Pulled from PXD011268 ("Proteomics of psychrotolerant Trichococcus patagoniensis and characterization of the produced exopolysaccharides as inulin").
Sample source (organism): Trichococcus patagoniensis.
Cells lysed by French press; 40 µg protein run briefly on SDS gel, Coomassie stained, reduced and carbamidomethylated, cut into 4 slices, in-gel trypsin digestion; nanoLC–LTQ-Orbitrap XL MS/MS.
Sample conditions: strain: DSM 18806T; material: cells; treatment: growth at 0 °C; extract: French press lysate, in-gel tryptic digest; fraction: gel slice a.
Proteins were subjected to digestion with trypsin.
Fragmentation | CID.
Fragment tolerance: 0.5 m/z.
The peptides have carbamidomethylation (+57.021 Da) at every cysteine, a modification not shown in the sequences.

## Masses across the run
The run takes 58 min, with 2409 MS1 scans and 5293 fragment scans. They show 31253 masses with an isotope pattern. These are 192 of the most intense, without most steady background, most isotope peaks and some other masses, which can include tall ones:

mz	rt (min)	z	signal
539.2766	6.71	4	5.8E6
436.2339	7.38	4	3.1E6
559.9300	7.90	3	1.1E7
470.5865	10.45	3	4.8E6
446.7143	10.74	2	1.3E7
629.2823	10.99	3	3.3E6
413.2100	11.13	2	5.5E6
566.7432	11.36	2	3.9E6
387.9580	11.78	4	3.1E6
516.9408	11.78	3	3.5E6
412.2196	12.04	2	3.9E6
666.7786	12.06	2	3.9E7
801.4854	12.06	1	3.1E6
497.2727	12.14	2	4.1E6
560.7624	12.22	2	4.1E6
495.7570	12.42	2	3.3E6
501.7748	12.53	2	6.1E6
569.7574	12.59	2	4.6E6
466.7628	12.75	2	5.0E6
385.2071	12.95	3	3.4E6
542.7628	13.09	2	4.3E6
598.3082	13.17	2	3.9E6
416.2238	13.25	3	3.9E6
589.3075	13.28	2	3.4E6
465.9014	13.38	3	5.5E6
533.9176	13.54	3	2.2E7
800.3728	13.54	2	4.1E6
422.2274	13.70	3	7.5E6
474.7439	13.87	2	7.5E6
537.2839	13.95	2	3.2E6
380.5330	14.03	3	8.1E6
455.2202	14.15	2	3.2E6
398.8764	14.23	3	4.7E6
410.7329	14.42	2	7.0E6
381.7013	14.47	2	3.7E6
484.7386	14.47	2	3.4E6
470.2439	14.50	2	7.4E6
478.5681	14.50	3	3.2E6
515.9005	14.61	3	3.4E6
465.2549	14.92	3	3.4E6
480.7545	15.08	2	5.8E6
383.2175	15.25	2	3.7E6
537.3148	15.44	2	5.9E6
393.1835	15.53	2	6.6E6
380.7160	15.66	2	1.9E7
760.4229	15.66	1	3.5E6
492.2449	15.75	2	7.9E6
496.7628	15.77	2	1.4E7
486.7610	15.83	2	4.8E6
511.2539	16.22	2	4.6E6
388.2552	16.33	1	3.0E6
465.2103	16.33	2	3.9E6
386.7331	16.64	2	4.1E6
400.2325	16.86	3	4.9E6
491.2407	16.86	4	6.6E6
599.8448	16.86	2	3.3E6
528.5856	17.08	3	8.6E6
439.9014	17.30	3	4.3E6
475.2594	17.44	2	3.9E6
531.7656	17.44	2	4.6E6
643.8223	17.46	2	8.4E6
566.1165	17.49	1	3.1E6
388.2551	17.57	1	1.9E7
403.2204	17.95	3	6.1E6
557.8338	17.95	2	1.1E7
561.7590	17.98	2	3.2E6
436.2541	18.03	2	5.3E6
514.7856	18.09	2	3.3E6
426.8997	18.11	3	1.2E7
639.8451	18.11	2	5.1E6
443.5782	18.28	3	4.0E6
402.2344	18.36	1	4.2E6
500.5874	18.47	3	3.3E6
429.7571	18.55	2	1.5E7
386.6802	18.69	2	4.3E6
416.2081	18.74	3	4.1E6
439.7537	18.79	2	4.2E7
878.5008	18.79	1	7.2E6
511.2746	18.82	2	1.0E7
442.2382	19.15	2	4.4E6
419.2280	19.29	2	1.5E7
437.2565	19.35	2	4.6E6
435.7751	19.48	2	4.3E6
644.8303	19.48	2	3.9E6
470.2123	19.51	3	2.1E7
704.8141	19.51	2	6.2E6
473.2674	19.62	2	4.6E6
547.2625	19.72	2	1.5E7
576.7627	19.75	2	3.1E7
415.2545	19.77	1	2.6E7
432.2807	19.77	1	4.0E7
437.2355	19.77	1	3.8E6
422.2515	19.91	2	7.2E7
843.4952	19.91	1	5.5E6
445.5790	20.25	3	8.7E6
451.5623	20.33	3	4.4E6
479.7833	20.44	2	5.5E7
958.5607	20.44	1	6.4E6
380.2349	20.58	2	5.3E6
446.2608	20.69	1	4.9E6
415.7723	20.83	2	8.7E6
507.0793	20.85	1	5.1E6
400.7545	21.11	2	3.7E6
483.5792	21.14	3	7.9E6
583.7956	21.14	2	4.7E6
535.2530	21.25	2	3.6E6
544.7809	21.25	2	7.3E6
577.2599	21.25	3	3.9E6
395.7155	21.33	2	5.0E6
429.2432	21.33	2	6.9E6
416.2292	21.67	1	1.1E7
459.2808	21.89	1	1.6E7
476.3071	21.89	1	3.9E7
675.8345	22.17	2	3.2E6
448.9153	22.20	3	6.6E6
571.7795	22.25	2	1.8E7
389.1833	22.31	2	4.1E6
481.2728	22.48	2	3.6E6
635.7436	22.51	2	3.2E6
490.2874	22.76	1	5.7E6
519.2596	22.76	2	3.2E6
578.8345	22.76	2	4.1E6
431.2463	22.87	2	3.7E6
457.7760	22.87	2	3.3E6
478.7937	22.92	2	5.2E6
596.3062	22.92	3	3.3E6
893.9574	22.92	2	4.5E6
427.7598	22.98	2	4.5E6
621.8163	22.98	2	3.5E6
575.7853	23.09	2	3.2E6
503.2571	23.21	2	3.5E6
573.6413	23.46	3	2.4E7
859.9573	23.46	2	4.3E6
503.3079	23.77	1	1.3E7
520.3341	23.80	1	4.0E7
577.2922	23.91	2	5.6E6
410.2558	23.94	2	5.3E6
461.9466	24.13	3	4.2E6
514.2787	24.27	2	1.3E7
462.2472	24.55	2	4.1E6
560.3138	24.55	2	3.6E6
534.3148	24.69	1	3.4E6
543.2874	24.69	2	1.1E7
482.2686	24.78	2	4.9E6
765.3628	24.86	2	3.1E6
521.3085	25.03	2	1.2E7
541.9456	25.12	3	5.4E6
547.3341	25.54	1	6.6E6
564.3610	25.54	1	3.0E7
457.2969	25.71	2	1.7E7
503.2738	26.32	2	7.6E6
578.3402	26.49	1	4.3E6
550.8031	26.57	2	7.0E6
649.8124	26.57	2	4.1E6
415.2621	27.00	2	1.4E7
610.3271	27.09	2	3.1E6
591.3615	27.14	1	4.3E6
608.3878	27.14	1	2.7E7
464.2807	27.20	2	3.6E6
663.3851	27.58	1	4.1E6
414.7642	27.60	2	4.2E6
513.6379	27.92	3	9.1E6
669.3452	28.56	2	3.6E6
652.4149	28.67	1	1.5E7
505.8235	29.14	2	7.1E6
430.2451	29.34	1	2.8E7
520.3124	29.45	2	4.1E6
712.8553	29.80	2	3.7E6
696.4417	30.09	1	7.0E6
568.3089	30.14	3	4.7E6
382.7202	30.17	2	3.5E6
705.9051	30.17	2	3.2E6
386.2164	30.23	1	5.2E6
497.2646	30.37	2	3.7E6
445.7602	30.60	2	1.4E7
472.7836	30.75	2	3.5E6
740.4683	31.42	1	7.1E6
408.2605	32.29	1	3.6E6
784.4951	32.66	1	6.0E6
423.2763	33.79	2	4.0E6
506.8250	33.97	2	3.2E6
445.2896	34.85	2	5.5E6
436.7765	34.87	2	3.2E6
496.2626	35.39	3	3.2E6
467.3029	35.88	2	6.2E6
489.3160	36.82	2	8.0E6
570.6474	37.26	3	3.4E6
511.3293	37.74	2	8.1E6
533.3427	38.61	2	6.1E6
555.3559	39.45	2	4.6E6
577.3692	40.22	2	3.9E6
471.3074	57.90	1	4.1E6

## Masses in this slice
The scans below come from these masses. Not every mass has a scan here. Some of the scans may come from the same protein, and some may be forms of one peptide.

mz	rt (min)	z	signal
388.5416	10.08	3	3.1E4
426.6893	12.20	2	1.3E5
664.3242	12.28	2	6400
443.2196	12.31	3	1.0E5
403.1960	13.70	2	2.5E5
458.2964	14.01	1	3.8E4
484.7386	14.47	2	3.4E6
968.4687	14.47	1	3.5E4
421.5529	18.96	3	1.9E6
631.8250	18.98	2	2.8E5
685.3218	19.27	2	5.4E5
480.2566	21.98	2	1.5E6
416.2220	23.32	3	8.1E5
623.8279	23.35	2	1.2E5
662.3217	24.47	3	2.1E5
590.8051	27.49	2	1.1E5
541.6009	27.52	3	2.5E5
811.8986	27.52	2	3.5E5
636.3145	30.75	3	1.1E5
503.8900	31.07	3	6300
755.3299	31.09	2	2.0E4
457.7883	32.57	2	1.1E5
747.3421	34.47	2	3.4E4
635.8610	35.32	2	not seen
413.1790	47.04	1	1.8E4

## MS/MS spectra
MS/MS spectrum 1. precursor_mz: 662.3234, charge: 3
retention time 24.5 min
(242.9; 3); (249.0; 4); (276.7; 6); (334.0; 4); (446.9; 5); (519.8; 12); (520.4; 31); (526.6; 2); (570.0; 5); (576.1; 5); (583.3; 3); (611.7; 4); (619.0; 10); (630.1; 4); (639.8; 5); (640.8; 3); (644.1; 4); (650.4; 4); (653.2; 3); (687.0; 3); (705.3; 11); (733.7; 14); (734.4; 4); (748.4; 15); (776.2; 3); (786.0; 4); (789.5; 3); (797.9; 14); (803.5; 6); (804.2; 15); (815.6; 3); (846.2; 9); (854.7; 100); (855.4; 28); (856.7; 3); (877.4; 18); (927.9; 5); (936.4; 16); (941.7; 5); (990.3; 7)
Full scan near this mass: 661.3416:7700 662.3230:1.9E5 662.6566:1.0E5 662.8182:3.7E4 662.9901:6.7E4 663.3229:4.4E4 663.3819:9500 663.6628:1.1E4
Peak identities: 583.3: y10^2 | 639.8: y11^2 | 705.3: y12^2 | 733.7: y13^2 | 797.9: y14^2 | 854.7: y15^2 | 936.4: y16^2 | 576.1: b5 | 990.3: b9 | 249.0: a2 | 846.2: y15-NH3^2 or y15-H2O^2
Possible peptides: {"LYNQGMILGENNEKM[Oxidation]SK": 0.99}

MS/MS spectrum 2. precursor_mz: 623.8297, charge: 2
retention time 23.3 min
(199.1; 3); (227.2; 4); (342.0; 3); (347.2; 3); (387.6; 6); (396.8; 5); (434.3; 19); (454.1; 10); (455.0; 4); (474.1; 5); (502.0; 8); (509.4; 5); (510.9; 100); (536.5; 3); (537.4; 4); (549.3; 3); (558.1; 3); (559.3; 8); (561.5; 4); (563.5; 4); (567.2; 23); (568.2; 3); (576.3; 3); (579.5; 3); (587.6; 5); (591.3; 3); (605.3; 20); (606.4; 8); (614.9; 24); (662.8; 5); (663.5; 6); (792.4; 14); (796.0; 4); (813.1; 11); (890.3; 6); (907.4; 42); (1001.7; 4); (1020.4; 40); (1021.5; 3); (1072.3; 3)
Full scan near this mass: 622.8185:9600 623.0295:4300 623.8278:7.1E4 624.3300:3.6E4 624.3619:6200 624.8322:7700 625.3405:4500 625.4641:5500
Peak identities: 434.3: y3 | 549.3: y4 | 663.5: y5 | 792.4: y6 | 396.8: y6^2 | 907.4: y7 | 454.1: y7^2 | 1020.4: y8 | 510.9: y8^2 | 567.2: y9^2 | 227.2: b2 | 813.1: b7 | 890.3: y7-NH3 | 199.1: a2 | 614.9: precursor-H2O^2 | 1021.5: y8 iso1
Possible peptides: {"LLLDENDKMR": 0.99}

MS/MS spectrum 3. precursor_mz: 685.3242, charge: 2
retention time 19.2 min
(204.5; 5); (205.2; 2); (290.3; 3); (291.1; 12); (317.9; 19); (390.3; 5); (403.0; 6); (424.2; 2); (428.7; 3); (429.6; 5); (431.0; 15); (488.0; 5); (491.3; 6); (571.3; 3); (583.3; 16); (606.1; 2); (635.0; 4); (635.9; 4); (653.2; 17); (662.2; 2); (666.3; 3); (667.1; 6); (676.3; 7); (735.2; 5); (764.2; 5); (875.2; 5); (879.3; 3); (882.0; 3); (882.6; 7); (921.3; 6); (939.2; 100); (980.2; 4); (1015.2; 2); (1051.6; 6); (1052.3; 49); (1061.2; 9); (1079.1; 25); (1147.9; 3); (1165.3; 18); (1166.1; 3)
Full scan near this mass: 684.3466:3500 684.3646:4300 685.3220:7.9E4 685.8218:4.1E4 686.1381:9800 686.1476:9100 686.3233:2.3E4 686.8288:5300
Peak identities: no ion series assigned
Possible peptides: no peptide assigned

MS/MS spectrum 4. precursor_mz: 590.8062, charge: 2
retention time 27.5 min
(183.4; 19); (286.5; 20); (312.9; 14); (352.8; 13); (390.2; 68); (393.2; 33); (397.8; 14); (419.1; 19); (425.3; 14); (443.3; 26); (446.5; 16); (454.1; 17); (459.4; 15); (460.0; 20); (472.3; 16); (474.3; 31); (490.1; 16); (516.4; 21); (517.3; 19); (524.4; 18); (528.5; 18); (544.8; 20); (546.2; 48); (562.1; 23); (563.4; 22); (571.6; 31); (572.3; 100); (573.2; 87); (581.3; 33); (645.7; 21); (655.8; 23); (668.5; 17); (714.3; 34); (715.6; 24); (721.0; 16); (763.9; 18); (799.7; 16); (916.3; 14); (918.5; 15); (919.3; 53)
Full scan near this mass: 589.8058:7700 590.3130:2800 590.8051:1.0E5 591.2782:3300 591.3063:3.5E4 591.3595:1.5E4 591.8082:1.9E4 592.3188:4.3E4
Peak identities: no ion series assigned
Possible peptides: none found

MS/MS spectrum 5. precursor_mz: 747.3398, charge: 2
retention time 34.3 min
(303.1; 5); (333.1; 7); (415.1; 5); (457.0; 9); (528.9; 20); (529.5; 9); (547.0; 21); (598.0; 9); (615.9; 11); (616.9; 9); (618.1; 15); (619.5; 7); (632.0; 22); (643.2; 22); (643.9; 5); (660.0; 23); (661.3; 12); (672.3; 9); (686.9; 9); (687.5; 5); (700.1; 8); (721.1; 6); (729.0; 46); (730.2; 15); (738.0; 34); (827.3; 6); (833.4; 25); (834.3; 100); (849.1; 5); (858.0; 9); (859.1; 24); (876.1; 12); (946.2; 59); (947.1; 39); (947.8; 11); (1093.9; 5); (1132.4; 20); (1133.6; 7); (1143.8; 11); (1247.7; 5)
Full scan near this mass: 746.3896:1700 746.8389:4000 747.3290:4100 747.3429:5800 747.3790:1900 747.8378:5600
Peak identities: 618.1: y6 | 834.3: y8 | 547.0: b4 | 660.0: b5 | 876.1: b7 | 528.9: b4-H2O | 643.2: b5-NH3 | 729.0: b6-H2O | 858.0: b7-H2O | 859.1: b7-NH3 | 632.0: a5 | 738.0: precursor-H2O^2 | 730.2: b6-H2O iso1
Possible peptides: {"MNDWLSEN[Deamidated]GLGEK": 0.40, "MNDWLSENGLGEK picked at isotope +1": 0.15, "MN[Deamidated]DWLSENGLGEK": 0.05, "other": 0.40}

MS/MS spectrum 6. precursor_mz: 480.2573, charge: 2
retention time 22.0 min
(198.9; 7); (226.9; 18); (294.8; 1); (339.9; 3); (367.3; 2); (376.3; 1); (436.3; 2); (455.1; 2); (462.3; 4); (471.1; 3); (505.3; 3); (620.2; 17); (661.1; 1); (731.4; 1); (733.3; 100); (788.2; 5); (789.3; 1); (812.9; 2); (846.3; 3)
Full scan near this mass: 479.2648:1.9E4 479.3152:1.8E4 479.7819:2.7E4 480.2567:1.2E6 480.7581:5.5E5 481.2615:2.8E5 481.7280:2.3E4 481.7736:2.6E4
Compared with scan 2, this peptide measures about 287.14 Da lighter. The peaks in common include that scan's b2. Moved by the same mass, divided by the ion's charge: that scan's y7 to 620.2 (y5 here), y8 to 733.3 (y6 here), y8^2 to 367.3 (y6^2 here).
Peak identities: 620.2: y5 | 733.3: y6 | 367.3: y6^2 | 846.3: y7 | 226.9: b2 | 455.1: b4 | 198.9: a2 | 471.1: precursor-H2O^2
Possible peptides: {"LLLDENDK": 0.98}

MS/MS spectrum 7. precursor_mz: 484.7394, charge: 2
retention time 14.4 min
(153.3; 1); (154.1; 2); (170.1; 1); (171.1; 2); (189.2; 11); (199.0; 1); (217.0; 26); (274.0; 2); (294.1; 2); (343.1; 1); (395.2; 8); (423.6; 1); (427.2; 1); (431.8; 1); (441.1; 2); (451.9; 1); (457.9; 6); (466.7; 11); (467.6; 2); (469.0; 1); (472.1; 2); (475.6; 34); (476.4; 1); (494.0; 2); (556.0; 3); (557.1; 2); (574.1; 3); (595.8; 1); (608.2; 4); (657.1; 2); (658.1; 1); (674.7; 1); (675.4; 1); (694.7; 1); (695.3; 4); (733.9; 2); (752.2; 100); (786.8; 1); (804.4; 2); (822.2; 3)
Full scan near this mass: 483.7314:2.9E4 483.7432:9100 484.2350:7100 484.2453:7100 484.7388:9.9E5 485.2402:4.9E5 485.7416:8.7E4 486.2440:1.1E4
Peak identities: 395.2: y3 | 608.2: y5 | 695.3: y6 | 752.2: y7 | 217.0: b2 | 574.1: b6 | 822.2: b8 | 556.0: b6-H2O | 804.4: b8-H2O | 189.2: a2 | 475.6: precursor-H2O^2
Possible peptides: {"SEGSNVTFK": 0.99}

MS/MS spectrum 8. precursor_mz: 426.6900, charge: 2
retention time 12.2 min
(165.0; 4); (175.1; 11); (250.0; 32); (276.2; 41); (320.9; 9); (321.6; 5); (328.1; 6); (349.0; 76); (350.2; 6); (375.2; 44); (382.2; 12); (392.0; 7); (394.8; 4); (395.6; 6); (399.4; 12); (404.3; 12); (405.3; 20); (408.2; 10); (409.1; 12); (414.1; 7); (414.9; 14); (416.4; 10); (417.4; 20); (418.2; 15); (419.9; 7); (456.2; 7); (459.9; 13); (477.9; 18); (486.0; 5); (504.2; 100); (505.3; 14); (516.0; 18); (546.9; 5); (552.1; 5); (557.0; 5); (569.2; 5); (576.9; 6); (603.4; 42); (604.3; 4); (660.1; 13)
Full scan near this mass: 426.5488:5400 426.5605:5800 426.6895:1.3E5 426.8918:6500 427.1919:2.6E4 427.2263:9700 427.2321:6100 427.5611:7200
Peak identities: no ion series assigned
Possible peptides: unknown

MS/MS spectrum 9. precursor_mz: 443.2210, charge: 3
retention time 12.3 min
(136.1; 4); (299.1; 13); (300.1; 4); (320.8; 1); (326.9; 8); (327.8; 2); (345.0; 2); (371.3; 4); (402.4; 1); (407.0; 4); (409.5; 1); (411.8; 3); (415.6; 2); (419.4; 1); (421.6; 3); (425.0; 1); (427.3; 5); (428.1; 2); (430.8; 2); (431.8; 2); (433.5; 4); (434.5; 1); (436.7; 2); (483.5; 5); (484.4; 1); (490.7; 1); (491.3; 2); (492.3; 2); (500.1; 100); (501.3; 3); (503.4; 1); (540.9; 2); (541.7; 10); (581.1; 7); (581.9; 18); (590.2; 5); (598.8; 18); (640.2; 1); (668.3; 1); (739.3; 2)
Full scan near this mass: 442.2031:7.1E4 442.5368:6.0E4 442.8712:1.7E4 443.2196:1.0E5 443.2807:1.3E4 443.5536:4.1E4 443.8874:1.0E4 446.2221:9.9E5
Peak identities: 492.3: y8^2 | 541.7: y9^2 | 598.8: y10^2
Possible peptides: {"MNVQQSDQLHK": 0.99}

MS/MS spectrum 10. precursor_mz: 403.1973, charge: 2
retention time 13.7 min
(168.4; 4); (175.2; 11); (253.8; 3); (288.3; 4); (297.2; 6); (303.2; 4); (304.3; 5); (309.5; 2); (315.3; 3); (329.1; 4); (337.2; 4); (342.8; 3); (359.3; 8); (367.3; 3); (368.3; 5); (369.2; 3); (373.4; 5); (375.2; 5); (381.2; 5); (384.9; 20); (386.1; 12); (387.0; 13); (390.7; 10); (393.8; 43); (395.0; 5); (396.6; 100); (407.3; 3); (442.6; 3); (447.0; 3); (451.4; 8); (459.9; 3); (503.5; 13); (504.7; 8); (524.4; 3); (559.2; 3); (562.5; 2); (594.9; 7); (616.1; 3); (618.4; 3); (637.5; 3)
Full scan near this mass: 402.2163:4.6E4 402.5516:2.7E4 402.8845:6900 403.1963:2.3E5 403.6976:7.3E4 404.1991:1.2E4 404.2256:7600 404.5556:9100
Peak identities: no ion series assigned
Possible peptides: not identified

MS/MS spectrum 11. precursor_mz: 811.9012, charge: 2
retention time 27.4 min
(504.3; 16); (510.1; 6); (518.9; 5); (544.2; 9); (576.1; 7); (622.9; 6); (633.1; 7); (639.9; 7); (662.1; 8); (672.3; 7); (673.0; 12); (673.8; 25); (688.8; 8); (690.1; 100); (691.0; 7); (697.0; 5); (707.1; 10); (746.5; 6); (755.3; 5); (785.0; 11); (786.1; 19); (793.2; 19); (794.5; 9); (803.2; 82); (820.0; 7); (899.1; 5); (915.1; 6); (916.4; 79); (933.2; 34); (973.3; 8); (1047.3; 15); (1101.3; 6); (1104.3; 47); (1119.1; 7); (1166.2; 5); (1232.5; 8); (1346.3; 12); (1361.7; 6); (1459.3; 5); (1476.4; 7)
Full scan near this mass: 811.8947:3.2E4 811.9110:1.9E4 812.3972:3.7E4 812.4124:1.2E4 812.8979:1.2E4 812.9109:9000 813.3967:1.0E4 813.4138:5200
Compared with scan 1, the neutral mass is about 362.16 Da lighter. Recurring here: that scan's b5. Shifted by that mass, divided by the ion's charge: scan 1's y15^2 to 673.8 (y12^2 here), y16^2 to 755.3 (y13^2 here).
Peak identities: 504.3: y4 | 633.1: y5 | 690.1: y6 | 803.2: y7 | 916.4: y8 | 1047.3: y9 | 1104.3: y10 | 1232.5: y11 | 1346.3: y12 | 673.8: y12^2 | 755.3: y13^2 | 518.9: b4 | 576.1: b5 | 707.1: b6 | 933.2: b8 | 1476.4: b13 | 672.3: y6-H2O | 673.0: y6-NH3 | 786.1: y7-NH3 | 899.1: y8-NH3 | 915.1: b8-H2O | 973.3: b9-NH3 | 1101.3: b10-H2O | 691.0: y6 iso1
Possible peptides: {"LYNQGMILGENNEK": 0.99}

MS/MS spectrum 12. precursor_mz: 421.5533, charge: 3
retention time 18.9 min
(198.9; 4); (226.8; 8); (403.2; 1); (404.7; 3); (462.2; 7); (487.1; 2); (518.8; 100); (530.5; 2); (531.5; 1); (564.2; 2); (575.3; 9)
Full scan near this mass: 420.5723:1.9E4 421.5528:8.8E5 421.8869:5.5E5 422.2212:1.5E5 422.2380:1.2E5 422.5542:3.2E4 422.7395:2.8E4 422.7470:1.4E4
Compared with scan 2, the neutral mass is about 15.99 Da heavier. Shifted by that mass, divided by the ion's charge: that scan's y6^2 to 404.7, y8^2 to 518.8, y9^2 to 575.3.
Peak identities: 404.7: y6^2 | 518.8: y8^2 | 575.3: y9^2
Possible peptides: {"LLLDENDKM[Oxidation]R": 0.90}

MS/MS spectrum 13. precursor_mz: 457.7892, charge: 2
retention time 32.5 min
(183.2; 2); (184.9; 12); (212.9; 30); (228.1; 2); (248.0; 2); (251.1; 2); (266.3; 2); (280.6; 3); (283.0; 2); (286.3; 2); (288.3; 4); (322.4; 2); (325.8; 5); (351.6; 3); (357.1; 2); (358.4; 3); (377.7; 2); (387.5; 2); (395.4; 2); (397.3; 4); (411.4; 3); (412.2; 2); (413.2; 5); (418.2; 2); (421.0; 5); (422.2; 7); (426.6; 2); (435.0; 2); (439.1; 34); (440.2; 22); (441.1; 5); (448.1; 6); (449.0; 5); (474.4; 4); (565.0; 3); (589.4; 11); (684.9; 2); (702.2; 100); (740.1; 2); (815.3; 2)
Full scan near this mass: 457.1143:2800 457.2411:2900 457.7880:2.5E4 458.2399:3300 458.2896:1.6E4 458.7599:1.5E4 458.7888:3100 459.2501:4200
Peak identities: 589.4: y5 | 702.2: y6 | 351.6: y6^2 | 212.9: b2 | 184.9: a2 | 413.2: a4
Possible peptides: {"VLLDSVIR": 0.99}

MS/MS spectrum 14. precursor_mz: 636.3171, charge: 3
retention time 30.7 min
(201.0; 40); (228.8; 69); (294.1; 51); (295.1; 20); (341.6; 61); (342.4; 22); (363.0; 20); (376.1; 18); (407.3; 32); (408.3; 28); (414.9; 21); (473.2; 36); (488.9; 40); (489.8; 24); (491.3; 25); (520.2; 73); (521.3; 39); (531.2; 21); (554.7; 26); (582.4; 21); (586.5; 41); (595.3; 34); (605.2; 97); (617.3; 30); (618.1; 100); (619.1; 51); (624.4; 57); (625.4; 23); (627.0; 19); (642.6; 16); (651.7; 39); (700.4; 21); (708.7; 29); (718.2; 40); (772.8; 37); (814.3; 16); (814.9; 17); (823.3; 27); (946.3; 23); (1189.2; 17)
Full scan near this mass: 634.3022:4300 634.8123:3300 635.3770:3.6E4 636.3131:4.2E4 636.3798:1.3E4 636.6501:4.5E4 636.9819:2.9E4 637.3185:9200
Peak identities: 363.0: y3 | 491.3: y4 | 605.2: y5 | 718.2: y6 | 554.7: y9^2 | 946.3: b8 | 531.2: b9^2 | 595.3: b10^2 | 651.7: b11^2 | 708.7: b12^2 | 772.8: b13^2 | 823.3: b14^2 | 814.3: b14-H2O^2
Possible peptides: {"AKQNEDLFDQLNQTSR": 0.99}

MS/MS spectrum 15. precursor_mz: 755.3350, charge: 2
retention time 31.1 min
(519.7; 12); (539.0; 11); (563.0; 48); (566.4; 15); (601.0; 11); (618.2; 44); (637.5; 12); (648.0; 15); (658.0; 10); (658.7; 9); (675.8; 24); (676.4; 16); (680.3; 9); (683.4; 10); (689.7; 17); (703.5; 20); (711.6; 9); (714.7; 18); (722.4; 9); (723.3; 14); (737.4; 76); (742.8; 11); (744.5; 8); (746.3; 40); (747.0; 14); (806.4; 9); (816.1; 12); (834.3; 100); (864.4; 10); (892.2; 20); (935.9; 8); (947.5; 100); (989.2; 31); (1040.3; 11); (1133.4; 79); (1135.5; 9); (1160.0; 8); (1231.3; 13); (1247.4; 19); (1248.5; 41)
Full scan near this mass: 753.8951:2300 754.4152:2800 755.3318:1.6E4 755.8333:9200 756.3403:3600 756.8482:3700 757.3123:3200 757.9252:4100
Peak identities: 618.2: y6 | 834.3: y8 | 947.5: y9 | 1133.4: y10 | 1248.5: y11 | 563.0: b4 | 892.2: b7 | 746.3: precursor-H2O^2
Possible peptides: {"M[Oxidation]NDWLSEN[Deamidated]GLGEK": 0.90}

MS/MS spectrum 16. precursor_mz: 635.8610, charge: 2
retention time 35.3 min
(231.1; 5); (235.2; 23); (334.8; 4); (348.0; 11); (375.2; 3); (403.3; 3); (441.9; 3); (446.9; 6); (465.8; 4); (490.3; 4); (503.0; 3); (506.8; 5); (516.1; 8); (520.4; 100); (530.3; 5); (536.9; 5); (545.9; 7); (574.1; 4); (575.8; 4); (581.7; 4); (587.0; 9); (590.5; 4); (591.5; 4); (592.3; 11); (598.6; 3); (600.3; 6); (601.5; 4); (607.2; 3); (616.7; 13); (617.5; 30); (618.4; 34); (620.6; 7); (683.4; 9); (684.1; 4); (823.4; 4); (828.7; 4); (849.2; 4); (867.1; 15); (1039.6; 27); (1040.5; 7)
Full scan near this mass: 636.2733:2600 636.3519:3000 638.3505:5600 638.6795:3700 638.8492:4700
Peak identities: 403.3: y3 | 516.1: y4 | 587.0: y5 | 1039.6: y9 | 520.4: y9^2 | 231.1: b2 | 683.4: b6 | 1040.5: y9 iso1
Possible peptides: {"TEPLLEAIQQK picked at isotope +1": 0.65, "other": 0.35}

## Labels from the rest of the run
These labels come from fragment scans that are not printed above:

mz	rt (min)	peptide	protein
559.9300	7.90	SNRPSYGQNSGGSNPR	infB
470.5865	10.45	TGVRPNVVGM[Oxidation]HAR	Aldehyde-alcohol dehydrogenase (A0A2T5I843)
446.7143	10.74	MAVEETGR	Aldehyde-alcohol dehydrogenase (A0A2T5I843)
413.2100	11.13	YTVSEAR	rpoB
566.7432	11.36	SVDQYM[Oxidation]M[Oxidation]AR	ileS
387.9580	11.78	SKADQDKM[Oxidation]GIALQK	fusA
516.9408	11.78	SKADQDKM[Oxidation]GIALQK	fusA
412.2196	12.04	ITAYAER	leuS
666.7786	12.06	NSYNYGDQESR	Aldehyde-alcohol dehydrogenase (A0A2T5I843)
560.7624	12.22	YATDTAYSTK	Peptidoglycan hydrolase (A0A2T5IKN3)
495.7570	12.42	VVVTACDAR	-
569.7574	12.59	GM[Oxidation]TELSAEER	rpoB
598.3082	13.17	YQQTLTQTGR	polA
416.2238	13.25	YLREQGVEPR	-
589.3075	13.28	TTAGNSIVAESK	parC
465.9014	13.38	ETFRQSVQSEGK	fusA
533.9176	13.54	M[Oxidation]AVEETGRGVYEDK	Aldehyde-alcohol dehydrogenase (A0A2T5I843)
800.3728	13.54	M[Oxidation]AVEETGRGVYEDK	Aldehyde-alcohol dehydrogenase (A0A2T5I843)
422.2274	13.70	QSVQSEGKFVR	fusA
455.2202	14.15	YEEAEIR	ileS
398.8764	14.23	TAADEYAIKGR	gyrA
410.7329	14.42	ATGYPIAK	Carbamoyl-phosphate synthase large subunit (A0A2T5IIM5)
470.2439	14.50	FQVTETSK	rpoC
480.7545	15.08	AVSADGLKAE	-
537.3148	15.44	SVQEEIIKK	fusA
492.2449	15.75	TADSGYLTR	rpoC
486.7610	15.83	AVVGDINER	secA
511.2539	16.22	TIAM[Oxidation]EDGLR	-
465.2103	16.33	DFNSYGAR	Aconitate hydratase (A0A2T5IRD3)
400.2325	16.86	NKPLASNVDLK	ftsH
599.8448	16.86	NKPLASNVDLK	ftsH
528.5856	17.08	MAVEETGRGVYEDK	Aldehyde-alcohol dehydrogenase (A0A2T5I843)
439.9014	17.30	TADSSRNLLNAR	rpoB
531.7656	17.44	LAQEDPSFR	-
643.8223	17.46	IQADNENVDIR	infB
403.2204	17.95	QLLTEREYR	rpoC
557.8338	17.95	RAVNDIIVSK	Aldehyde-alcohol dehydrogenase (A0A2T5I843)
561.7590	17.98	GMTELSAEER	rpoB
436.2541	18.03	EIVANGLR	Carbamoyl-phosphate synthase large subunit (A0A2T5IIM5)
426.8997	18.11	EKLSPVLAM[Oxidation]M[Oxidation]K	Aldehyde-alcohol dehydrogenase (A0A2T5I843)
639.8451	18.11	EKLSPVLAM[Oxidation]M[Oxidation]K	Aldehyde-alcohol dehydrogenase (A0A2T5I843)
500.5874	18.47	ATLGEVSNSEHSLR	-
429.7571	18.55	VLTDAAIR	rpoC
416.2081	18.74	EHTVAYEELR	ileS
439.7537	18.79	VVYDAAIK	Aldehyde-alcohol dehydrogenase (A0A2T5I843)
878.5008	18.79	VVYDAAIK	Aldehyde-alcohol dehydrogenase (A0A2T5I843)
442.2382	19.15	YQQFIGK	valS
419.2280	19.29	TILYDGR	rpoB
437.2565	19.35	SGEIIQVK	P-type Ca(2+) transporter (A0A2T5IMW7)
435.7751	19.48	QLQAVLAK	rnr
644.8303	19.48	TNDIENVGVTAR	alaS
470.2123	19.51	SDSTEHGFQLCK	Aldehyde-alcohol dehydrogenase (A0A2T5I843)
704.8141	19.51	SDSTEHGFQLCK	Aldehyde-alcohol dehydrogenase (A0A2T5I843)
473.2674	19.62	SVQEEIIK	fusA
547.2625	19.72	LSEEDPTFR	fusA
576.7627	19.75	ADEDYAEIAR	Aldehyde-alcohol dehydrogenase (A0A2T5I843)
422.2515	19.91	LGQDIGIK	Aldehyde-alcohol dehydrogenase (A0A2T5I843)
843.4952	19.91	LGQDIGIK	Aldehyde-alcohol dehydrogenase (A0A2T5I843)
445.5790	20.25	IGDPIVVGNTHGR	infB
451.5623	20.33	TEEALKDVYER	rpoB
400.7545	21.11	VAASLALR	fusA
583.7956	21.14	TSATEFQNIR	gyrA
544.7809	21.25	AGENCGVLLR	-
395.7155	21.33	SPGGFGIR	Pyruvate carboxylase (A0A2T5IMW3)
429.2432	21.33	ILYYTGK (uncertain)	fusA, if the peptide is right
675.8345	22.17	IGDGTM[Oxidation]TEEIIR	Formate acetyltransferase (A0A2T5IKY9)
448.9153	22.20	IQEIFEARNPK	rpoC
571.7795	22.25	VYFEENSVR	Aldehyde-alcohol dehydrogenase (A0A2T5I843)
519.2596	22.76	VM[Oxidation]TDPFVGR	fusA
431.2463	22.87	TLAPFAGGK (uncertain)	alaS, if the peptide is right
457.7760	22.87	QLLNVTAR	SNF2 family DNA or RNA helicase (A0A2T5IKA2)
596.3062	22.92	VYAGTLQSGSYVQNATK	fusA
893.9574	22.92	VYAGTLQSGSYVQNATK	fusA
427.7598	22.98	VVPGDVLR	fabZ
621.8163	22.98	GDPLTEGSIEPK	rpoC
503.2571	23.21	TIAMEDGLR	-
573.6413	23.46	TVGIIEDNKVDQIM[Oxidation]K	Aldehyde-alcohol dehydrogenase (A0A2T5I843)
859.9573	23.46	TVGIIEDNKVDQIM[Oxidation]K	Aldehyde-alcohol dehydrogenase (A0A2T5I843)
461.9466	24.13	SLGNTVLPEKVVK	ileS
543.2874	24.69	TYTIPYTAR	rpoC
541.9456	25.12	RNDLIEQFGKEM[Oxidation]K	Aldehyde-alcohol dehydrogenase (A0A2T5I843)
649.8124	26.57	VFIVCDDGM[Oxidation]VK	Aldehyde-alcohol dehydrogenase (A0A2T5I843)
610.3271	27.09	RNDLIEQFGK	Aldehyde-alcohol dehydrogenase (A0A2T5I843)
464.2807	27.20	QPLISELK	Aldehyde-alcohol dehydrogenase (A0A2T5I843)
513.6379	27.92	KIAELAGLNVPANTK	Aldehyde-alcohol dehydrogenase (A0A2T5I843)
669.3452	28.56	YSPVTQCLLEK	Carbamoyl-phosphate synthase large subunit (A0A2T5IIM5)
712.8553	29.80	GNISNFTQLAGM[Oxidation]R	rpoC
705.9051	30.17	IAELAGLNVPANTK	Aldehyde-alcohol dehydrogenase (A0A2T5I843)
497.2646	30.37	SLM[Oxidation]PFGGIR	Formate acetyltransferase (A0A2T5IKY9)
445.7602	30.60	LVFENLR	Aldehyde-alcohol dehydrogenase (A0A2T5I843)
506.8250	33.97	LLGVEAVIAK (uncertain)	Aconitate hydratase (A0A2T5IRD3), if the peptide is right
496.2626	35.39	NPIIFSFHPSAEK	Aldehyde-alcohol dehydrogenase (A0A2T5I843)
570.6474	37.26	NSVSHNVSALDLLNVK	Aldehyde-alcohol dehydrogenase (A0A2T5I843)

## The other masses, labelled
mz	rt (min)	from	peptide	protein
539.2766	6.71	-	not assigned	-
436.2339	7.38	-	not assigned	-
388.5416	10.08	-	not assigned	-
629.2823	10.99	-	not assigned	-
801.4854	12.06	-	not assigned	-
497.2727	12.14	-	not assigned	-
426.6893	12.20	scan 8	not assigned	-
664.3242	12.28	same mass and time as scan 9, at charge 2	MNVQQSDQLHK	Nuclease SbcCD subunit C (A0A2T5IBM3)
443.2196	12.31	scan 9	MNVQQSDQLHK	Nuclease SbcCD subunit C (A0A2T5IBM3)
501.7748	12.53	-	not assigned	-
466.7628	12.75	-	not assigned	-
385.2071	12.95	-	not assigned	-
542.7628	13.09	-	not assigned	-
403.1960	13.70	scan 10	not assigned	-
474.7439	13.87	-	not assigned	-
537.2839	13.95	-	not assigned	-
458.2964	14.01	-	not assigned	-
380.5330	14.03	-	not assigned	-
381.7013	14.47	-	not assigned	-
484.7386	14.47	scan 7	SEGSNVTFK	leuS
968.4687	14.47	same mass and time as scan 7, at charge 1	SEGSNVTFK	leuS
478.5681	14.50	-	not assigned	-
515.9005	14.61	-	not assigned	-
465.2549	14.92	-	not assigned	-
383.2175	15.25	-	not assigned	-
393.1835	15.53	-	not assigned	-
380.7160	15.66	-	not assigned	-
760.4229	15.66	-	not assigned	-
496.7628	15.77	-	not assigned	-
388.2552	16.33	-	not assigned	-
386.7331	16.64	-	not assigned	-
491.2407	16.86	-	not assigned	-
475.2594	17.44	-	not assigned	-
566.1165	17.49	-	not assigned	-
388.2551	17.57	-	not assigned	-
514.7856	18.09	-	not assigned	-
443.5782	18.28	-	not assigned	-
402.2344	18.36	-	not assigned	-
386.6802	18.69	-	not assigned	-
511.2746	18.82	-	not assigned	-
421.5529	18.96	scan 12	LLLDENDKM[Oxidation]R	leuS
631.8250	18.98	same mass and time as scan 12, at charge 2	LLLDENDKM[Oxidation]R	leuS
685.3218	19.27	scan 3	not assigned	-
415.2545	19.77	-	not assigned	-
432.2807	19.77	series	probably a PEG-type polymer or detergent, one of a series with steps of C2H4O	-
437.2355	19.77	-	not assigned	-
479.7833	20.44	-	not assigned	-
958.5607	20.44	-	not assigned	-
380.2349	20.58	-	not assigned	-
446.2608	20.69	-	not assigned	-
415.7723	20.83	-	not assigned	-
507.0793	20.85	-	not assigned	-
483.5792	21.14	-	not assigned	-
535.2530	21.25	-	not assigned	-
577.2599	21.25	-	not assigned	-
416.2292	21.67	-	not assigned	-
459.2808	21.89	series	probably a PEG-type polymer or detergent, one of a series with steps of C2H4O	-
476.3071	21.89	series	probably a PEG-type polymer or detergent, one of a series with steps of C2H4O	-
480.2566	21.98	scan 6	LLLDENDK	leuS
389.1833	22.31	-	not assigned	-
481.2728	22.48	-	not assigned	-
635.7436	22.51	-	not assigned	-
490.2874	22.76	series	probably a PEG-type polymer or detergent, one of a series with steps of C2H4O	-
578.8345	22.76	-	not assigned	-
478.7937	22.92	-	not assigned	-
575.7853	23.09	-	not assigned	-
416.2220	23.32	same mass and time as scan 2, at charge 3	LLLDENDKMR	leuS
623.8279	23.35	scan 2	LLLDENDKMR	leuS
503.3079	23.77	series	probably a PEG-type polymer or detergent, one of a series with steps of C2H4O	-
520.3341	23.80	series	probably a PEG-type polymer or detergent, one of a series with steps of C2H4O	-
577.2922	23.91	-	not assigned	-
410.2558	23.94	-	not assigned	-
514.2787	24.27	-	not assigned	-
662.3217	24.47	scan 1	LYNQGMILGENNEKM[Oxidation]SK	leuS
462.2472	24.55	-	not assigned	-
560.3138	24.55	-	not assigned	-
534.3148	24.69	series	probably a PEG-type polymer or detergent, one of a series with steps of C2H4O	-
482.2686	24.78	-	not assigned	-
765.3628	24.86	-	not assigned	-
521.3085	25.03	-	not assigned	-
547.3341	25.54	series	probably a PEG-type polymer or detergent, one of a series with steps of C2H4O	-
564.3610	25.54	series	probably a PEG-type polymer or detergent, one of a series with steps of C2H4O	-
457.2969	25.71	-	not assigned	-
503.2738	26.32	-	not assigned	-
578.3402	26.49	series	probably a PEG-type polymer or detergent, one of a series with steps of C2H4O	-
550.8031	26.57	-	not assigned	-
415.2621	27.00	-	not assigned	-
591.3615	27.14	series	probably a PEG-type polymer or detergent, one of a series with steps of C2H4O	-
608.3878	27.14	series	probably a PEG-type polymer or detergent, one of a series with steps of C2H4O	-
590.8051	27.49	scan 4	not assigned	-
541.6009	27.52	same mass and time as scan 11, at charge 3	LYNQGMILGENNEK	leuS
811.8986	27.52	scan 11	LYNQGMILGENNEK	leuS
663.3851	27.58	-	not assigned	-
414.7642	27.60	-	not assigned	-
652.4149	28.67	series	probably a PEG-type polymer or detergent, one of a series with steps of C2H4O	-
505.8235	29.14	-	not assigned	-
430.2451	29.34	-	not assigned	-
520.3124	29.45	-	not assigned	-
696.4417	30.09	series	probably a PEG-type polymer or detergent, one of a series with steps of C2H4O	-
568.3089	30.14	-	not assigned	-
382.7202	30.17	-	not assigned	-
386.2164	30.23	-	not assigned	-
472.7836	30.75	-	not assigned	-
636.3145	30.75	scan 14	AKQNEDLFDQLNQTSR	Nuclease SbcCD subunit C (A0A2T5IBM3)
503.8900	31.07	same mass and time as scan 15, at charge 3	M[Oxidation]NDWLSEN[Deamidated]GLGEK	leuS
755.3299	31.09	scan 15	M[Oxidation]NDWLSEN[Deamidated]GLGEK	leuS
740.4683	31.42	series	probably a PEG-type polymer or detergent, one of a series with steps of C2H4O	-
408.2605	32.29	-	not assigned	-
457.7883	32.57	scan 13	VLLDSVIR	Nuclease SbcCD subunit C (A0A2T5IBM3)
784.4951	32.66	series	probably a PEG-type polymer or detergent, one of a series with steps of C2H4O	-
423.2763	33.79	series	probably a PEG-type polymer or detergent, one of a series with steps of C2H4O	-
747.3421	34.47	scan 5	MNDWLSEN[Deamidated]GLGEK (only a guess)	leuS, if the peptide is right
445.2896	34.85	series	probably a PEG-type polymer or detergent, one of a series with steps of C2H4O	-
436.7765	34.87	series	probably a PEG-type polymer or detergent, one of a series with steps of C2H4O	-
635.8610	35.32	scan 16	TEPLLEAIQQK picked at isotope +1 (uncertain)	BREX system P-loop protein BrxC (A0A2T5IHR1), if the peptide is right
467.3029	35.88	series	probably a PEG-type polymer or detergent, one of a series with steps of C2H4O	-
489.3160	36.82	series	probably a PEG-type polymer or detergent, one of a series with steps of C2H4O	-
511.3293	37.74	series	probably a PEG-type polymer or detergent, one of a series with steps of C2H4O	-
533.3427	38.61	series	probably a PEG-type polymer or detergent, one of a series with steps of C2H4O	-
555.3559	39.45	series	probably a PEG-type polymer or detergent, one of a series with steps of C2H4O	-
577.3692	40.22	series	probably a PEG-type polymer or detergent, one of a series with steps of C2H4O	-
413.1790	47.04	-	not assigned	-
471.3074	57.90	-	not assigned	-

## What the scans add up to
- Scans 1, 2, 6, 7, 11, 12 and 15: 6 peptides of Leucine--tRNA ligase (leuS, A0A2T5IKM5). These scans cover residues 225-233, 394-406, 563-579 and 633-642 of its 804 residues. Scan 5 may belong here too.
- Scans 9, 13 and 14: 3 peptides of Nuclease SbcCD subunit C (C8U37_1232, A0A2T5IBM3). These scans cover residues 327-342, 442-452 and 796-803 of its 1019 residues.